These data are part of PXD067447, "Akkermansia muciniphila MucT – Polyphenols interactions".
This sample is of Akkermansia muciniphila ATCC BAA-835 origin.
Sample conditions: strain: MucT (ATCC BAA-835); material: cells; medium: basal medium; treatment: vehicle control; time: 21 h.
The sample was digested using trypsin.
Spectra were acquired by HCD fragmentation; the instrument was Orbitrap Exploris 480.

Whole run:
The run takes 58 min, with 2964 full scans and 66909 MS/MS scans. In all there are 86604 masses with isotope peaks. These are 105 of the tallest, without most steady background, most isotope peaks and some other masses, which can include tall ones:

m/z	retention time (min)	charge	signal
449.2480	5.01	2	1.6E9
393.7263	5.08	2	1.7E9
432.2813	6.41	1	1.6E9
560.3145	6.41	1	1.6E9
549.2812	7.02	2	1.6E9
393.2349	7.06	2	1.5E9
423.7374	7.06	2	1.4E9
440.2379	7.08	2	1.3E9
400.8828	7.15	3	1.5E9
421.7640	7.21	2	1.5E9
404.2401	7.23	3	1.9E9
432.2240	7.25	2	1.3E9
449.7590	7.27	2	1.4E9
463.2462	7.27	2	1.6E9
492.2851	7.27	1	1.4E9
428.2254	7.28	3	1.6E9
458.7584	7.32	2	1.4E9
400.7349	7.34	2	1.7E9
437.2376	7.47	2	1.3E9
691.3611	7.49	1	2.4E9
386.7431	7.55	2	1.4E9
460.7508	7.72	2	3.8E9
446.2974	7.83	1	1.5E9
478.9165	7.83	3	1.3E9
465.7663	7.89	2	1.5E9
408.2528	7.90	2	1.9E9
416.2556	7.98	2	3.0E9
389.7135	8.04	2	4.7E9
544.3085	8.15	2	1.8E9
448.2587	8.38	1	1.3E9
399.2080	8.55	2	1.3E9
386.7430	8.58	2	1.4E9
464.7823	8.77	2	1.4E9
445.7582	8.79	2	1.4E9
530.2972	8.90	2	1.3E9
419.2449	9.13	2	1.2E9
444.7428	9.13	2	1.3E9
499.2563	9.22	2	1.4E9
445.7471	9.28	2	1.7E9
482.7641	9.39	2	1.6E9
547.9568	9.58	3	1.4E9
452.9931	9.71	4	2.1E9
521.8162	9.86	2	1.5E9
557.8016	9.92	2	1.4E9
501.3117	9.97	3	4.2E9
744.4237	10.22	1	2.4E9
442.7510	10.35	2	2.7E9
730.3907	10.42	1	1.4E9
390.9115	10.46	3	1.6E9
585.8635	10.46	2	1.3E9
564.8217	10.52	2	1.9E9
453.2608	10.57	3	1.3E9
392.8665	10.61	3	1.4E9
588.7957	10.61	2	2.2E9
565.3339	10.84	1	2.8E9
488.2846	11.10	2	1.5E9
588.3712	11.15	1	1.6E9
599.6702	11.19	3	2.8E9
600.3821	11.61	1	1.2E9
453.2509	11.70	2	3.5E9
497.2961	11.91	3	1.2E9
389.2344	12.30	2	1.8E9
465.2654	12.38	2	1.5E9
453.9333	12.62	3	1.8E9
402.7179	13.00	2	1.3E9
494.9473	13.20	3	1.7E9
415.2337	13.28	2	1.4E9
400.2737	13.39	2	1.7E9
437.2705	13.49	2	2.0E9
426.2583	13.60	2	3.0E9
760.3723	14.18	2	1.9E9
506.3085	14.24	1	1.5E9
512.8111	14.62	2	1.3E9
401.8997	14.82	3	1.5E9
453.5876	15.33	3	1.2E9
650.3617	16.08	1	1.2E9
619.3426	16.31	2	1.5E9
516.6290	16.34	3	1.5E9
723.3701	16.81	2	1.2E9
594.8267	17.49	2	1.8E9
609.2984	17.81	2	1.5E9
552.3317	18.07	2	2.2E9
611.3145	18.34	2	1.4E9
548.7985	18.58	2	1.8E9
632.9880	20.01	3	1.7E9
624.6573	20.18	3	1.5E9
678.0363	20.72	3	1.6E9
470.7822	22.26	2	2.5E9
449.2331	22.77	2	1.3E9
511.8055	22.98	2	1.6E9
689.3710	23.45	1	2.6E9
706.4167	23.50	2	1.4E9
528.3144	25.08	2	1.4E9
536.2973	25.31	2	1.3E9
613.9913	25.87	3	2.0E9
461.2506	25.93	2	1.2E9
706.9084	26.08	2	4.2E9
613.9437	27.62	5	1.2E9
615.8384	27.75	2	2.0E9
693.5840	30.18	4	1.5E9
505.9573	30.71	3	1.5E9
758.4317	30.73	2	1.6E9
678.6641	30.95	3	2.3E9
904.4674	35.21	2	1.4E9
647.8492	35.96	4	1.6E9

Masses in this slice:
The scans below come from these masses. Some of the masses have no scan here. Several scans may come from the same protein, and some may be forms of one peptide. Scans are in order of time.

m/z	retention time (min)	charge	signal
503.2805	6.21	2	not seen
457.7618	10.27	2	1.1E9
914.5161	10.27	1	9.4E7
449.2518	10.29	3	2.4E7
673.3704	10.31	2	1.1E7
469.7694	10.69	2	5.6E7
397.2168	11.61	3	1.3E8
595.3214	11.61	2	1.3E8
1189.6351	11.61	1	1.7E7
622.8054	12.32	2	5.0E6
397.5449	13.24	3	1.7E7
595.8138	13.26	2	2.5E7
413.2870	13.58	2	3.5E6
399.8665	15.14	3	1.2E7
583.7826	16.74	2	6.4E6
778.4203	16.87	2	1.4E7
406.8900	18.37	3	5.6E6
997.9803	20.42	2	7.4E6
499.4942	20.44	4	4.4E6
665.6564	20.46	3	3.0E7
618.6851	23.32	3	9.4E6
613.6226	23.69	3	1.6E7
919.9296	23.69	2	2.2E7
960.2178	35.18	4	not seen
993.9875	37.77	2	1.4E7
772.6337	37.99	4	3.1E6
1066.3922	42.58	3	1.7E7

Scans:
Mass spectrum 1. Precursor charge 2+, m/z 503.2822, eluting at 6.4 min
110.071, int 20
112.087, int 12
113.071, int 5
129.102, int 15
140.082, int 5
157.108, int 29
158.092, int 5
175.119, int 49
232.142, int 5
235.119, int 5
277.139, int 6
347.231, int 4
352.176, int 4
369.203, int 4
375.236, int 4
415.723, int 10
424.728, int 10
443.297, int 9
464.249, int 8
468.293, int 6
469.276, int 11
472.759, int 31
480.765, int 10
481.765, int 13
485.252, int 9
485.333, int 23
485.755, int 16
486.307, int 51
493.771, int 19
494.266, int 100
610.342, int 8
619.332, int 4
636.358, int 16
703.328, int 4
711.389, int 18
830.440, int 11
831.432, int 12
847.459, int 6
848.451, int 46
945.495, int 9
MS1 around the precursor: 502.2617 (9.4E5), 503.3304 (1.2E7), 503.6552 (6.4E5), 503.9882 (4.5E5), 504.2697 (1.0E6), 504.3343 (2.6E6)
Labelled peaks:
175.119,y1+
232.142,y2+
369.203,y3+
610.342,y5+
711.389,y6+
848.451,y7+
424.728,y7++
636.358,b5+
830.440,b7+
415.723,b7++
157.108,y1-H2O+
158.092,y1-NH3+
352.176,y3-NH3+
277.139,b2-NH3+
619.332,b5-NH3+
493.771,parent-H2O++
494.266,parent-NH3++
110.071,Imm-H
112.087,Imm-R-NH3
Rank 1: RHTIQHGR as its M+1 isotope [firm]

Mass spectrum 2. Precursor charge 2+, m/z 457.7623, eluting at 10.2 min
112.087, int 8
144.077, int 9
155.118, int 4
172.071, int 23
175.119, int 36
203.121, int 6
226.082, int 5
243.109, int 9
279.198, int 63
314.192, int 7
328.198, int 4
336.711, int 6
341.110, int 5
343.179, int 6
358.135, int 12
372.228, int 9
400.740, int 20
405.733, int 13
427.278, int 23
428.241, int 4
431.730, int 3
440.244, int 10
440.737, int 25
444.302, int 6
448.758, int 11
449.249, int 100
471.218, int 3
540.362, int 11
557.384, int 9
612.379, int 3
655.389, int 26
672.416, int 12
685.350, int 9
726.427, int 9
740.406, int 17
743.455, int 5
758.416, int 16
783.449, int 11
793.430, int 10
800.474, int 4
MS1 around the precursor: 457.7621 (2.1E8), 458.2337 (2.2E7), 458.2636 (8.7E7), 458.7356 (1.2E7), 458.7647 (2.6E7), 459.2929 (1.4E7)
Labelled peaks:
175.119,y1+
444.302,y3+
557.384,y4+
279.198,y4++
672.416,y5+
336.711,y5++
743.455,y6+
372.228,y6++
800.474,y7+
400.740,y7++
172.071,b2+
243.109,b3+
358.135,b4+
471.218,b5+
740.406,b7+
314.192,y2-NH3+
427.278,y3-NH3+
540.362,y4-NH3+
655.389,y5-NH3+
328.198,y5-NH3++
726.427,y6-NH3+
783.449,y7-NH3+
226.082,b3-NH3+
341.110,b4-NH3+
144.077,a2+
448.758,parent-H2O++
449.249,parent-NH3++
112.087,Imm-R-NH3
Rank 1: NGADIIRR [firm]

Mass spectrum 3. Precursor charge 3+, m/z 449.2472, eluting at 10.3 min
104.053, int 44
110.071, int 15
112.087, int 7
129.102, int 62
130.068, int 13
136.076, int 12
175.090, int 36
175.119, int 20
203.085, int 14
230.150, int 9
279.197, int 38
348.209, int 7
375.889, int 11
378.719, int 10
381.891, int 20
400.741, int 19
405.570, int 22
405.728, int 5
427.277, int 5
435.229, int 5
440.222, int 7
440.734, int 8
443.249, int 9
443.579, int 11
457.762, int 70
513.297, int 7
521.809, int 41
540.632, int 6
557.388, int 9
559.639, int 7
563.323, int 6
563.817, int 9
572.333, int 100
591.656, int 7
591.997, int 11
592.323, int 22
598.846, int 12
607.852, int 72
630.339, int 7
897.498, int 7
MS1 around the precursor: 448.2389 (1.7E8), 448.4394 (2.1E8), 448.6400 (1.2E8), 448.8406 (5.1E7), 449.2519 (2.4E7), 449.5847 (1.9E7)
Against scan 2, this peptide measures about 431.21 Da heavier. Recurring here: that scan's y1+, y4+, y4++ and y7++.
Labelled peaks:
175.119,y1+
557.388,y4+
279.197,y4++
400.741,y7++
457.762,y8++
521.809,y9++
348.209,y9+++
572.333,y10++
381.891,y10+++
607.852,y11++
405.570,y11+++
203.085,b2+
427.277,y3-NH3+
513.297,y9-NH3++
563.323,y10-H2O++
563.817,y10-NH3++
598.846,y11-H2O++
175.090,a2+
443.249,parent-H2O+++
443.579,parent-NH3+++
230.150,int. TK
104.053,Imm-M
112.087,Imm-R-NH3
Rank 1: MATKNGADIIRR [good]

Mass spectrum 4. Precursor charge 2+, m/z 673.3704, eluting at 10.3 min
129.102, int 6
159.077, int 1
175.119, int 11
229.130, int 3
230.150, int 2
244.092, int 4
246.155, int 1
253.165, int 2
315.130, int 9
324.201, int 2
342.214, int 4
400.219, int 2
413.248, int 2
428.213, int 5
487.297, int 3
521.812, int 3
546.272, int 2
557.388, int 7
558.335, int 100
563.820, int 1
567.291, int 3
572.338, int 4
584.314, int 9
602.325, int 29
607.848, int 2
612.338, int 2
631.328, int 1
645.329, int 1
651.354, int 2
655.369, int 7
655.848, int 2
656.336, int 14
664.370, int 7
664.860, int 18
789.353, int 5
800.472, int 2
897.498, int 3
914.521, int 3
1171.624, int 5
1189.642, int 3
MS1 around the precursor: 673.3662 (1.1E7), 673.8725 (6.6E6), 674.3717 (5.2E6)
The same neutral mass as scan 3, at another charge and at about the same time. Recurring here: that scan's y1+, y4+, y9++, y10++ and y11++.
Labelled peaks:
175.119,y1+
557.388,y4+
800.472,y7+
914.521,y8+
521.812,y9++
572.338,y10++
607.848,y11++
546.272,b5+
789.353,b8+
1171.624,b11+
897.498,y8-NH3+
563.820,y10-NH3++
664.370,parent-H2O++
664.860,parent-NH3++
244.092,int. GAD
Rank 1: MATKNGADIIRR [firm]

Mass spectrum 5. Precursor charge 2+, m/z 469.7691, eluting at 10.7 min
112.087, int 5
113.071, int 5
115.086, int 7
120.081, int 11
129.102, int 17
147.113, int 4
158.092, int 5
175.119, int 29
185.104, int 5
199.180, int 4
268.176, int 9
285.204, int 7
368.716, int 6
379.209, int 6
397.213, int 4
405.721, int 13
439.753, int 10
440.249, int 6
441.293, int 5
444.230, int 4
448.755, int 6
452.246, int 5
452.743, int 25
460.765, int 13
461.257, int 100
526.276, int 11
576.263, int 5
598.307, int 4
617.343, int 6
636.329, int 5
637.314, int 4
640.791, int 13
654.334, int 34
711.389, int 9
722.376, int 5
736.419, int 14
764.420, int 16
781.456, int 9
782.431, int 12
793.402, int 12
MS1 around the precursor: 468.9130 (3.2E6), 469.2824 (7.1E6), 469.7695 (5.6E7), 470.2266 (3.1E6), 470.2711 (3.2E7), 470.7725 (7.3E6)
Labelled peaks:
175.119,y1+
379.209,y3+
526.276,y4+
654.334,y5+
405.721,y6++
285.204,b2+
764.420,b6+
158.092,y1-NH3+
637.314,y5-NH3+
793.402,y6-NH3+
268.176,b2-NH3+
736.419,a6+
460.765,parent-H2O++
461.257,parent-NH3++
112.087,Imm-R-NH3
120.081,Imm-F
Rank 1: KRQFGFR [firm]

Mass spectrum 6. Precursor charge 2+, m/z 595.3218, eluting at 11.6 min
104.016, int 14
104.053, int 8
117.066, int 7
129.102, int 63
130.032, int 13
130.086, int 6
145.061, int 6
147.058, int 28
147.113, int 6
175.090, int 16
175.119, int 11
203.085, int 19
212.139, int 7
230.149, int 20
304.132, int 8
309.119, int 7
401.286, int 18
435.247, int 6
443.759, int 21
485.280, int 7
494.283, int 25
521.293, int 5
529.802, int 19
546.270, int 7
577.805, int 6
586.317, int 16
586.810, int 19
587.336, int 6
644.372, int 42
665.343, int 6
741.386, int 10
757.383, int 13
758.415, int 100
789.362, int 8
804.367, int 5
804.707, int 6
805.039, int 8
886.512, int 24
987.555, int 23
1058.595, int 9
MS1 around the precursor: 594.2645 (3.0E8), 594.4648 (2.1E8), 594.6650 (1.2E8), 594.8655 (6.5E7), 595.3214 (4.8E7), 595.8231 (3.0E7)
Relative to scan 3, the neutral mass is about 156.09 Da lighter. The peaks in common include that scan's b2+ and y1+. Moved by the same mass, divided by the ion's charge: that scan's y9++ to 443.759 (y8++ here), y10++ to 494.283 (y9++ here), y11++ to 529.802 (y10++ here).
Labelled peaks:
175.119,y1+
401.286,y3+
644.372,y6+
758.415,y7+
886.512,y8+
443.759,y8++
987.555,y9+
494.283,y9++
1058.595,y10+
529.802,y10++
203.085,b2+
304.132,b3+
546.270,b5+
789.362,b8+
741.386,y7-NH3+
435.247,y8-NH3++
485.280,y9-H2O++
521.293,y10-NH3++
175.090,a2+
586.317,parent-H2O++
586.810,parent-NH3++
212.139,int. TK-H2O
230.149,int. TK
104.053,Imm-M
Rank 1: MATKNGADIIR [firm]

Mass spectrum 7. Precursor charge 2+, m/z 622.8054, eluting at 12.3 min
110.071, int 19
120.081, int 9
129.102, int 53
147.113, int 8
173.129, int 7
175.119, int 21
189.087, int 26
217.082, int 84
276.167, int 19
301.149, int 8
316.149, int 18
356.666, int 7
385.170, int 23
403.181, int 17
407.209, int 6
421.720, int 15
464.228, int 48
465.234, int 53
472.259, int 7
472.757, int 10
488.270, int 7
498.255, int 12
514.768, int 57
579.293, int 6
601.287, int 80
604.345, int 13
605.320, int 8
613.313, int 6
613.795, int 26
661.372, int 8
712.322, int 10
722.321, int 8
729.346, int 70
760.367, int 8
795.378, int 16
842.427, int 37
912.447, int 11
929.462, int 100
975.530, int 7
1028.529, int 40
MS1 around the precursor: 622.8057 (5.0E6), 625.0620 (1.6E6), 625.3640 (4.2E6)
Labelled peaks:
175.119,y1+
276.167,y2+
407.209,y3+
464.228,y4+
601.287,y5+
301.149,y5++
729.346,y6+
842.427,y7+
421.720,y7++
929.462,y8+
465.234,y8++
1028.529,y9+
514.768,y9++
579.293,y10++
217.082,b2+
316.149,b3+
403.181,b4+
712.322,y6-NH3+
356.666,y6-NH3++
912.447,y8-NH3+
385.170,b4-H2O+
498.255,b5-H2O+
189.087,a2+
613.795,parent-H2O++
110.071,Imm-H
Rank 1: SEVSLQHGMTR [firm]

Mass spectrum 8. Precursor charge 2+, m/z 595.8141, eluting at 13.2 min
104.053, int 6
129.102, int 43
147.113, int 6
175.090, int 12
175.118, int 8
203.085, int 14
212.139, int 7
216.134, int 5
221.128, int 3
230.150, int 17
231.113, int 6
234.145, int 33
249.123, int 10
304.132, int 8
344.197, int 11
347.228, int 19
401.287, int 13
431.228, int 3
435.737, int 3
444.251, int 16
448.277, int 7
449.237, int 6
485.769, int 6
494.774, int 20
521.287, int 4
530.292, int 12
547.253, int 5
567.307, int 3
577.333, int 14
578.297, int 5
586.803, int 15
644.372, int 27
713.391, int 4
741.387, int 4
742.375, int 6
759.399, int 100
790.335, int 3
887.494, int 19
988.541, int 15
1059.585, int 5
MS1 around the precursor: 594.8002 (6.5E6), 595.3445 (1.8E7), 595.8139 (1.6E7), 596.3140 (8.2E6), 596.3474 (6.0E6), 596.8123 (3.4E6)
Against scan 6, this peptide measures about 0.98 Da heavier. Shared peaks include scan 6's b2+, b3+, y1+, y3+ and y6+. Moved by the same mass, divided by the ion's charge: scan 6's b5+ to 547.253, b8+ to 790.335, y7+ to 759.399, y8+ to 887.494, y8++ to 444.251.
Labelled peaks:
175.118,y1+
401.287,y3+
644.372,y6+
759.399,y7+
887.494,y8+
444.251,y8++
988.541,y9+
494.774,y9++
1059.585,y10+
530.292,y10++
203.085,b2+
304.132,b3+
547.253,b5+
790.335,b8+
741.387,y7-H2O+
742.375,y7-NH3+
435.737,y8-NH3++
485.769,y9-H2O++
521.287,y10-H2O++
175.090,a2+
586.803,parent-H2O++
212.139,int. TK-H2O
230.150,int. TK
104.053,Imm-M
Rank 1: MATKN[+0.9840]GADIIR [firm]

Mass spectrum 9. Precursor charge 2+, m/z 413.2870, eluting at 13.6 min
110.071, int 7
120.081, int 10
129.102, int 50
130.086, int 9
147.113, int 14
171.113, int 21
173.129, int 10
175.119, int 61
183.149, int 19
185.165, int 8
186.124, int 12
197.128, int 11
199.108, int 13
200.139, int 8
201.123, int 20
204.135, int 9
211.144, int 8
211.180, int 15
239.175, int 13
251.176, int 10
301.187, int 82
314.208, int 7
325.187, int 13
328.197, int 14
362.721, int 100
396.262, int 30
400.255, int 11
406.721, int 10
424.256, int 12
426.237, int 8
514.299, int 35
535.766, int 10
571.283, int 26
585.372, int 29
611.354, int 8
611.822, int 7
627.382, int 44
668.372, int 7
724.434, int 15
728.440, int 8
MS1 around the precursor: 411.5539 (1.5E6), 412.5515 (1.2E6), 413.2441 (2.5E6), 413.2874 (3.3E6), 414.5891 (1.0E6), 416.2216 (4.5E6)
Labelled peaks: none
Rank 1: no reliable match
Part of the spectrum fits: TPLNVPGK (2+, m/z 413.24): y1+ 147.113, b2+ 199.108, y2+ 204.135, y3+ 301.187, y4+ 400.255, b4+ 426.237, y5+ 514.299, y6+ 627.382, y7+ 724.434

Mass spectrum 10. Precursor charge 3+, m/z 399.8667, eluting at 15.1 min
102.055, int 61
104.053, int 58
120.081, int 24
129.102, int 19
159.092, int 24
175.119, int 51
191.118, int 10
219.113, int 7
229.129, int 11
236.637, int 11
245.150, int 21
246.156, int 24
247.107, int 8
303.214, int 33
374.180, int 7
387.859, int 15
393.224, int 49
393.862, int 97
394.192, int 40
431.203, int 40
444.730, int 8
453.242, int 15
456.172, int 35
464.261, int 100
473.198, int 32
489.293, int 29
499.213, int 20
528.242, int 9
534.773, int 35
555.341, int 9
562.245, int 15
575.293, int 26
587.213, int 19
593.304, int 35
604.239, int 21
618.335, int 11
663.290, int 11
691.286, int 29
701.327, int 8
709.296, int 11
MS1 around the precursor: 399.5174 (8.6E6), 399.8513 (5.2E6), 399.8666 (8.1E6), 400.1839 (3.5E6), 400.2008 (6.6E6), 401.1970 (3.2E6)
Labelled peaks:
175.119,y1+
303.214,y2+
489.293,y3+
245.150,y3++
618.335,y4+
453.242,y6++
534.773,y7++
709.296,b5+
236.637,y3-NH3++
444.730,y6-NH3++
431.203,b3-H2O+
562.245,b4-H2O+
691.286,b5-H2O+
102.055,a1+
393.862,parent-H2O+++
394.192,parent-NH3+++
104.053,Imm-M
159.092,Imm-W
Rank 1: EYRMEWKR [firm]
Likely interfering peptide: KDDNMEAFAR (3+, m/z 399.52): y2+ 246.156, y3+ 393.224, y4+ 464.261, b4+ 473.198, y5+ 593.304, b5+ 604.239

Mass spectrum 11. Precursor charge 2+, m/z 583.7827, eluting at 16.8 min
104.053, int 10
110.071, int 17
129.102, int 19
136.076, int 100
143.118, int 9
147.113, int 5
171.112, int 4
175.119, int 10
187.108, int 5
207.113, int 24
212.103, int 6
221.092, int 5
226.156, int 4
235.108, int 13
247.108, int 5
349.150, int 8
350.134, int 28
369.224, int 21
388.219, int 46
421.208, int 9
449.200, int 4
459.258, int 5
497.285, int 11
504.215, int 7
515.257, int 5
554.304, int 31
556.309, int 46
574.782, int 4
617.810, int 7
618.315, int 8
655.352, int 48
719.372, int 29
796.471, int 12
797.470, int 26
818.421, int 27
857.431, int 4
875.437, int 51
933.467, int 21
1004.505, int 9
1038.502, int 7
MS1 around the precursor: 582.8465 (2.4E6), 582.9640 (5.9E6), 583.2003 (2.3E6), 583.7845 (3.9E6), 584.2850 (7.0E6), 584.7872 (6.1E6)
Labelled peaks:
175.119,y1+
497.285,y5+
554.304,y6+
655.352,y7+
818.421,y8+
875.437,y9+
1038.502,y10+
349.150,b4+
857.431,y9-H2O+
574.782,parent-H2O++
207.113,int. AY-CO
221.092,int. YG
235.108,int. AY
136.076,Imm-Y
Rank 1: GAYGYTGPAGPR [firm]

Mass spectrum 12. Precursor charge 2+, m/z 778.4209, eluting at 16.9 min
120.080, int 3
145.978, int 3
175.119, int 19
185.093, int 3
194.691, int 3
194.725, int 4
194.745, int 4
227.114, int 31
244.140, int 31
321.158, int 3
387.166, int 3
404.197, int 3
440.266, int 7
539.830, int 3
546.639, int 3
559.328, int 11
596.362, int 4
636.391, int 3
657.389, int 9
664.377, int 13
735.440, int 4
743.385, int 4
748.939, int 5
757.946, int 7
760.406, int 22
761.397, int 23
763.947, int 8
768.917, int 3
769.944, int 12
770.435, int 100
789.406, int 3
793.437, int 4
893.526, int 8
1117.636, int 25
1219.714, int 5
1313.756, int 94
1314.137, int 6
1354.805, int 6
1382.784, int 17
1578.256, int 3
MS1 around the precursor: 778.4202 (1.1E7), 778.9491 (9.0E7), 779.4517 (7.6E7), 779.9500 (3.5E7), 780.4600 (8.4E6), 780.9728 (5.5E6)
Labelled peaks: none
Rank 1: no peptide assigned
Part of the spectrum fits: SRPVPVKEAAALYR (2+, m/z 778.95): y1+ 175.119, b2+ 244.140, y6+ 664.377, b8+ 893.526, y10+ 1117.636, b12+ 1219.714, y12+ 1313.756, b13+ 1382.784

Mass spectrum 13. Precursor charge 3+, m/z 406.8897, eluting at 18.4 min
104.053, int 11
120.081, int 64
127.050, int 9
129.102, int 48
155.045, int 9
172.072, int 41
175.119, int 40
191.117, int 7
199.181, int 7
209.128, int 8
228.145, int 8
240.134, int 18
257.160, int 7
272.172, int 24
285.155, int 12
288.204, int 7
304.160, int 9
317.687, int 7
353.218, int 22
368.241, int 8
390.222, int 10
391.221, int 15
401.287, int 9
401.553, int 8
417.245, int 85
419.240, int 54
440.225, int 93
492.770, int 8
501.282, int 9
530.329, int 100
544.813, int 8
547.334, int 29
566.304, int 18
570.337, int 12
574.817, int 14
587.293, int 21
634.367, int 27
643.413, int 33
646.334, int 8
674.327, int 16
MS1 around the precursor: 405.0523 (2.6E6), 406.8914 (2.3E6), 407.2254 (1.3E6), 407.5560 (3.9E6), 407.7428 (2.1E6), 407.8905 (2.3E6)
Labelled peaks:
175.119,y1+
288.204,y2+
401.287,y3+
530.329,y4+
257.160,y4-NH3++
191.117,a2+
120.081,Imm-F
Rank 1: AFREGQELLR [fair]

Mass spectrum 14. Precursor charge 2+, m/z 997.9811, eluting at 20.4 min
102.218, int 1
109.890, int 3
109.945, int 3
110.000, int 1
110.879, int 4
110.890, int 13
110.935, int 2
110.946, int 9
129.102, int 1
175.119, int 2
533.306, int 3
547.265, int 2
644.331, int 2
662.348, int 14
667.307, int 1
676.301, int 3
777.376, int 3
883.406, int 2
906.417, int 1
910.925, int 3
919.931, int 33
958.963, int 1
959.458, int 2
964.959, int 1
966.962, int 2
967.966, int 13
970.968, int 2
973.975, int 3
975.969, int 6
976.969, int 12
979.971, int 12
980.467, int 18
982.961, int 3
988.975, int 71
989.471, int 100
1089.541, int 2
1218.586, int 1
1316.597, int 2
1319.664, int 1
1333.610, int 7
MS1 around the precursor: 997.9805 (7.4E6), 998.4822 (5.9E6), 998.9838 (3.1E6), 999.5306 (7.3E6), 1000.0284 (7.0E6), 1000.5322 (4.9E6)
Labelled peaks:
175.119,y1+
533.306,y5+
662.348,y6+
777.376,y7+
906.417,y8+
1319.664,y12+
919.931,y17++
547.265,b5+
676.301,b6+
1089.541,b10+
1218.586,b11+
1333.610,b12+
667.307,b12++
910.925,b17++
644.331,y6-H2O+
1316.597,b12-NH3+
988.975,parent-H2O++
989.471,parent-NH3++
Rank 1: RGGFEEIGSREDELTGSR [good]

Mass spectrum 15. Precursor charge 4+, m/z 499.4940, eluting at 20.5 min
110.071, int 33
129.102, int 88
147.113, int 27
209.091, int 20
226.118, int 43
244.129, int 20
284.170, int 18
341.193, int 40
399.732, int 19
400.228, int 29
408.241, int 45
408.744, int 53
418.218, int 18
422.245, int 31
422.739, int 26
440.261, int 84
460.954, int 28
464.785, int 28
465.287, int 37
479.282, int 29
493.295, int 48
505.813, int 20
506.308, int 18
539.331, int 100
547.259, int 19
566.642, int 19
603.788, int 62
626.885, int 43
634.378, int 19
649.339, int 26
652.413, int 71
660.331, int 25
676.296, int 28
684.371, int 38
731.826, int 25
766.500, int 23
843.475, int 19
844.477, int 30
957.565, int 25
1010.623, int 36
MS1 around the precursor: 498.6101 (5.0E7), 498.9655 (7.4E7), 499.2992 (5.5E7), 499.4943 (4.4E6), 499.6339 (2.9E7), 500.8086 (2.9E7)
Labelled peaks:
603.788,y11++
660.331,y12++
418.218,b4+
547.259,b5+
676.296,b6+
731.826,b13++
Rank 1: RGGFEEIGSREDELTGSR [good]
Likely interfering peptide: DKNKPFLLVVGHK (3+, m/z 498.96): y1+ 147.113, b2+ 244.129, y2+ 284.170, y3+ 341.193, y4+ 440.261, y5+ 539.331, y6+ 652.413

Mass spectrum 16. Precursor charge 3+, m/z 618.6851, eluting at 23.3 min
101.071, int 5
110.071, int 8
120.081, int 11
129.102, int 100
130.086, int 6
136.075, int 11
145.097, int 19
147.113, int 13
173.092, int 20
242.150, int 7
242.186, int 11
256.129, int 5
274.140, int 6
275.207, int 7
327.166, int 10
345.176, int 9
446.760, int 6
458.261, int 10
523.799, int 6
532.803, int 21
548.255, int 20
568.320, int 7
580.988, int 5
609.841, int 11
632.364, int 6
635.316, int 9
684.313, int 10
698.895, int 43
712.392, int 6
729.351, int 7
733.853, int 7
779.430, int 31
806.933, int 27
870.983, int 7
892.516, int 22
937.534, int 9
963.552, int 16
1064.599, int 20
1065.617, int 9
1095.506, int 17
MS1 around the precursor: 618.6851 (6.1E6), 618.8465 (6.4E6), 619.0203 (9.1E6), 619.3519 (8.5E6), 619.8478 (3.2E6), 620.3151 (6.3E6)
Labelled peaks:
147.113,y1+
275.207,y2+
937.534,y8+
698.895,y12++
806.933,y14++
870.983,y15++
580.988,y15+++
242.186,b2+
458.261,b4+
129.102,y1-H2O+
130.086,y1-NH3+
327.166,int. KTD-H2O
345.176,int. KTD
120.081,Imm-F
136.075,Imm-Y
Rank 1: LKTDPSFKDSLAYLKK [good]

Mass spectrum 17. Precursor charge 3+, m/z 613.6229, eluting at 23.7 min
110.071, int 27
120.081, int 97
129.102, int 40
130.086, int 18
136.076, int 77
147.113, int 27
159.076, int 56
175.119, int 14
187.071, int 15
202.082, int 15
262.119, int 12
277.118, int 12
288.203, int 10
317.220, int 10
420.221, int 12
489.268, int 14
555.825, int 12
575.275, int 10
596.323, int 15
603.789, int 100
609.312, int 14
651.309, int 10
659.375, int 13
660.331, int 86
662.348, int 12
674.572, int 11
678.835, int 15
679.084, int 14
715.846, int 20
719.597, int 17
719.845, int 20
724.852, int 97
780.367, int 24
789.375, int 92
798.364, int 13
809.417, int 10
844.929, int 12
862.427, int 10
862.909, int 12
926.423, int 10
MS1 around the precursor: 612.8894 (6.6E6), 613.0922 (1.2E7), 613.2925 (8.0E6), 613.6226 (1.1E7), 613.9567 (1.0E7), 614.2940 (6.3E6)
Against scan 15, this peptide measures about 156.10 Da lighter. Shared peaks include scan 15's y11++ and y12++. Moved by the same mass: scan 15's b4+ to 262.119 (b3+ here).
Labelled peaks:
175.119,y1+
420.221,y4+
662.348,y6+
575.275,y10++
603.789,y11++
660.331,y12++
724.852,y13++
789.375,y14++
862.909,y15++
262.119,b3+
715.846,y13-H2O++
159.076,int. TG
277.118,int. FE
120.081,Imm-F
Rank 1: GGFEEIGSREDELTGSR [firm]

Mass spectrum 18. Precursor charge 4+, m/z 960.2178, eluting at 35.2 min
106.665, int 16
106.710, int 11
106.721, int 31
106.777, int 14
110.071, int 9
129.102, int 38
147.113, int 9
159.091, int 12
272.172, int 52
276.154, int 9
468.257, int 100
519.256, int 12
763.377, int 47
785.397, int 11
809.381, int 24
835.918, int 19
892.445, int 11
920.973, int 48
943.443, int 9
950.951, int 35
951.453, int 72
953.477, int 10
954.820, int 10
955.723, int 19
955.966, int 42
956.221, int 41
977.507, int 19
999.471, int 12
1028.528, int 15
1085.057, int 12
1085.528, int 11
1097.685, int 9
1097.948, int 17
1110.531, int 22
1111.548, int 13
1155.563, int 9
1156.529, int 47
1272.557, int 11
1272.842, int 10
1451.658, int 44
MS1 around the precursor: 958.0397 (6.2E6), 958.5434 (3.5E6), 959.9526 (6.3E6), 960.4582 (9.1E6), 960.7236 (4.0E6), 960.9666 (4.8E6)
Labelled peaks: none
Rank 1: unidentified

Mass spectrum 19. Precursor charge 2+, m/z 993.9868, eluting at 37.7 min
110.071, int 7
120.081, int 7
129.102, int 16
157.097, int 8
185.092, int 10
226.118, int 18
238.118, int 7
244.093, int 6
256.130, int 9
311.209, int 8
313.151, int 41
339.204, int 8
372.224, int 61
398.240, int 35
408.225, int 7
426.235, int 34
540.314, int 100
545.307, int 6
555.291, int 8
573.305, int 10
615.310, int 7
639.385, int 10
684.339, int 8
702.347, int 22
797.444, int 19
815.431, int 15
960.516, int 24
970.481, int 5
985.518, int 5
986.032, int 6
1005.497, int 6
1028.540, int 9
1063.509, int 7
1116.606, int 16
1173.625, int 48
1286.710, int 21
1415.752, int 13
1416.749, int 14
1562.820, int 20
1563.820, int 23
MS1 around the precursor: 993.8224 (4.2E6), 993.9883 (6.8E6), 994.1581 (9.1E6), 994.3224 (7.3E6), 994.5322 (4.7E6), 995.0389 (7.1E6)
Labelled peaks: none
Rank 1: none found

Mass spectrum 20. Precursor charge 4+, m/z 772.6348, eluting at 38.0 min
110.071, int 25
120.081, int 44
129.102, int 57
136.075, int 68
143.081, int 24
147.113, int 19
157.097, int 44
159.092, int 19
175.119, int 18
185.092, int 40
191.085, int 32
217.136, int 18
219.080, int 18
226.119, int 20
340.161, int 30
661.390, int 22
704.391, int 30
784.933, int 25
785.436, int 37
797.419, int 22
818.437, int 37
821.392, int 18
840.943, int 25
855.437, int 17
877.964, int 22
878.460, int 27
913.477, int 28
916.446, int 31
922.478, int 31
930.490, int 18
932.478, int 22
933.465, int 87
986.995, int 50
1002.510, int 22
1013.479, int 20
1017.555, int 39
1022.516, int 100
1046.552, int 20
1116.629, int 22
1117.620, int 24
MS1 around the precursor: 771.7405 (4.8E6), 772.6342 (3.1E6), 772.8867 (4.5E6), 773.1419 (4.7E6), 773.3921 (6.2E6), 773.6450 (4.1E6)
Labelled peaks: none
Rank 1: none found

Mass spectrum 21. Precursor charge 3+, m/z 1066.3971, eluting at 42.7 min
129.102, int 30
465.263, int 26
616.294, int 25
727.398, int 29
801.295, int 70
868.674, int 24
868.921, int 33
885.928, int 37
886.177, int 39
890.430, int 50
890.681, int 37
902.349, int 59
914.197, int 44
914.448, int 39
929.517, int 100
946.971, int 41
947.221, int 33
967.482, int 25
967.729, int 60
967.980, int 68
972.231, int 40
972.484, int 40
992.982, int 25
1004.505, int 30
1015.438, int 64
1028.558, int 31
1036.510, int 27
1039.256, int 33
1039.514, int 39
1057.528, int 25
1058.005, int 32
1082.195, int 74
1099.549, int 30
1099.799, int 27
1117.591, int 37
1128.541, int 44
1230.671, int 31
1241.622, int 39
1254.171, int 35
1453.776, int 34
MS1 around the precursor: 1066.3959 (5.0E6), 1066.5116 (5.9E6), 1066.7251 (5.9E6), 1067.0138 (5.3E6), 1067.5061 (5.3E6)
Labelled peaks: none
Rank 1: no confident match

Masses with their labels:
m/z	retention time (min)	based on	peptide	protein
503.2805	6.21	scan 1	RHTIQHGR as its M+1 isotope	rpmH
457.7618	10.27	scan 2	NGADIIRR	rpmH
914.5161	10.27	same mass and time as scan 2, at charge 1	NGADIIRR	rpmH
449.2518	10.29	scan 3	MATKNGADIIRR	rpmH
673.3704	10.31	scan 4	MATKNGADIIRR	rpmH
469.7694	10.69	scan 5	KRQFGFR	rpmH
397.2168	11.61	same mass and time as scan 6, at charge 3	MATKNGADIIR	rpmH
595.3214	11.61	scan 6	MATKNGADIIR	rpmH
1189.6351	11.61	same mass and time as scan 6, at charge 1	MATKNGADIIR	rpmH
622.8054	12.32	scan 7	SEVSLQHGMTR	RNA polymerase, sigma 54 subunit, RpoN (B2UL79)
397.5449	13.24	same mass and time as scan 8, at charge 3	MATKN[+0.9840]GADIIR	rpmH
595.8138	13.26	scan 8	MATKN[+0.9840]GADIIR	rpmH
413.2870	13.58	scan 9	unknown	-
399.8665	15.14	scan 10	EYRMEWKR	GCN5-related N-acetyltransferase (B2UNT7)
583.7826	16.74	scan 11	GAYGYTGPAGPR	Squalene-hopene cyclase-like protein (B2UNT2)
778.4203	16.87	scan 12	unknown	-
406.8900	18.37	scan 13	AFREGQELLR (uncertain)	RNA polymerase, sigma 54 subunit, RpoN (B2UL79), if the peptide is right
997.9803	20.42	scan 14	RGGFEEIGSREDELTGSR	GCN5-related N-acetyltransferase (B2UNT7)
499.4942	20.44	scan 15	RGGFEEIGSREDELTGSR	GCN5-related N-acetyltransferase (B2UNT7)
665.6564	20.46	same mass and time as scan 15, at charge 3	RGGFEEIGSREDELTGSR	GCN5-related N-acetyltransferase (B2UNT7)
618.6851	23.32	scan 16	LKTDPSFKDSLAYLKK	Squalene-hopene cyclase-like protein (B2UNT2)
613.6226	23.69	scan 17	GGFEEIGSREDELTGSR	GCN5-related N-acetyltransferase (B2UNT7)
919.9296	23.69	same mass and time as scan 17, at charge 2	GGFEEIGSREDELTGSR	GCN5-related N-acetyltransferase (B2UNT7)
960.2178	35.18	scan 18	unknown	-
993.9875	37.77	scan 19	unknown	-
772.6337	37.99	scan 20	unknown	-
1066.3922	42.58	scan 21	unknown	-

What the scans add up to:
- Scans 1, 2, 3, 4, 5, 6 and 8: 5 peptides of Large ribosomal subunit protein bL34 (rpmH, B2URJ7). These scans cover residues 14-20, 23-34 and 54-61 of its 61 residues.
- Scans 10, 14, 15 and 17: 3 peptides of GCN5-related N-acetyltransferase (Amuc_0469, B2UNT7). These scans cover residues 119-144 of its 147 residues.
- Scans 11 and 16: 2 peptides of Squalene-hopene cyclase-like protein (Amuc_1987, B2UNT2). These scans cover residues 212-223 and 239-254 of its 333 residues.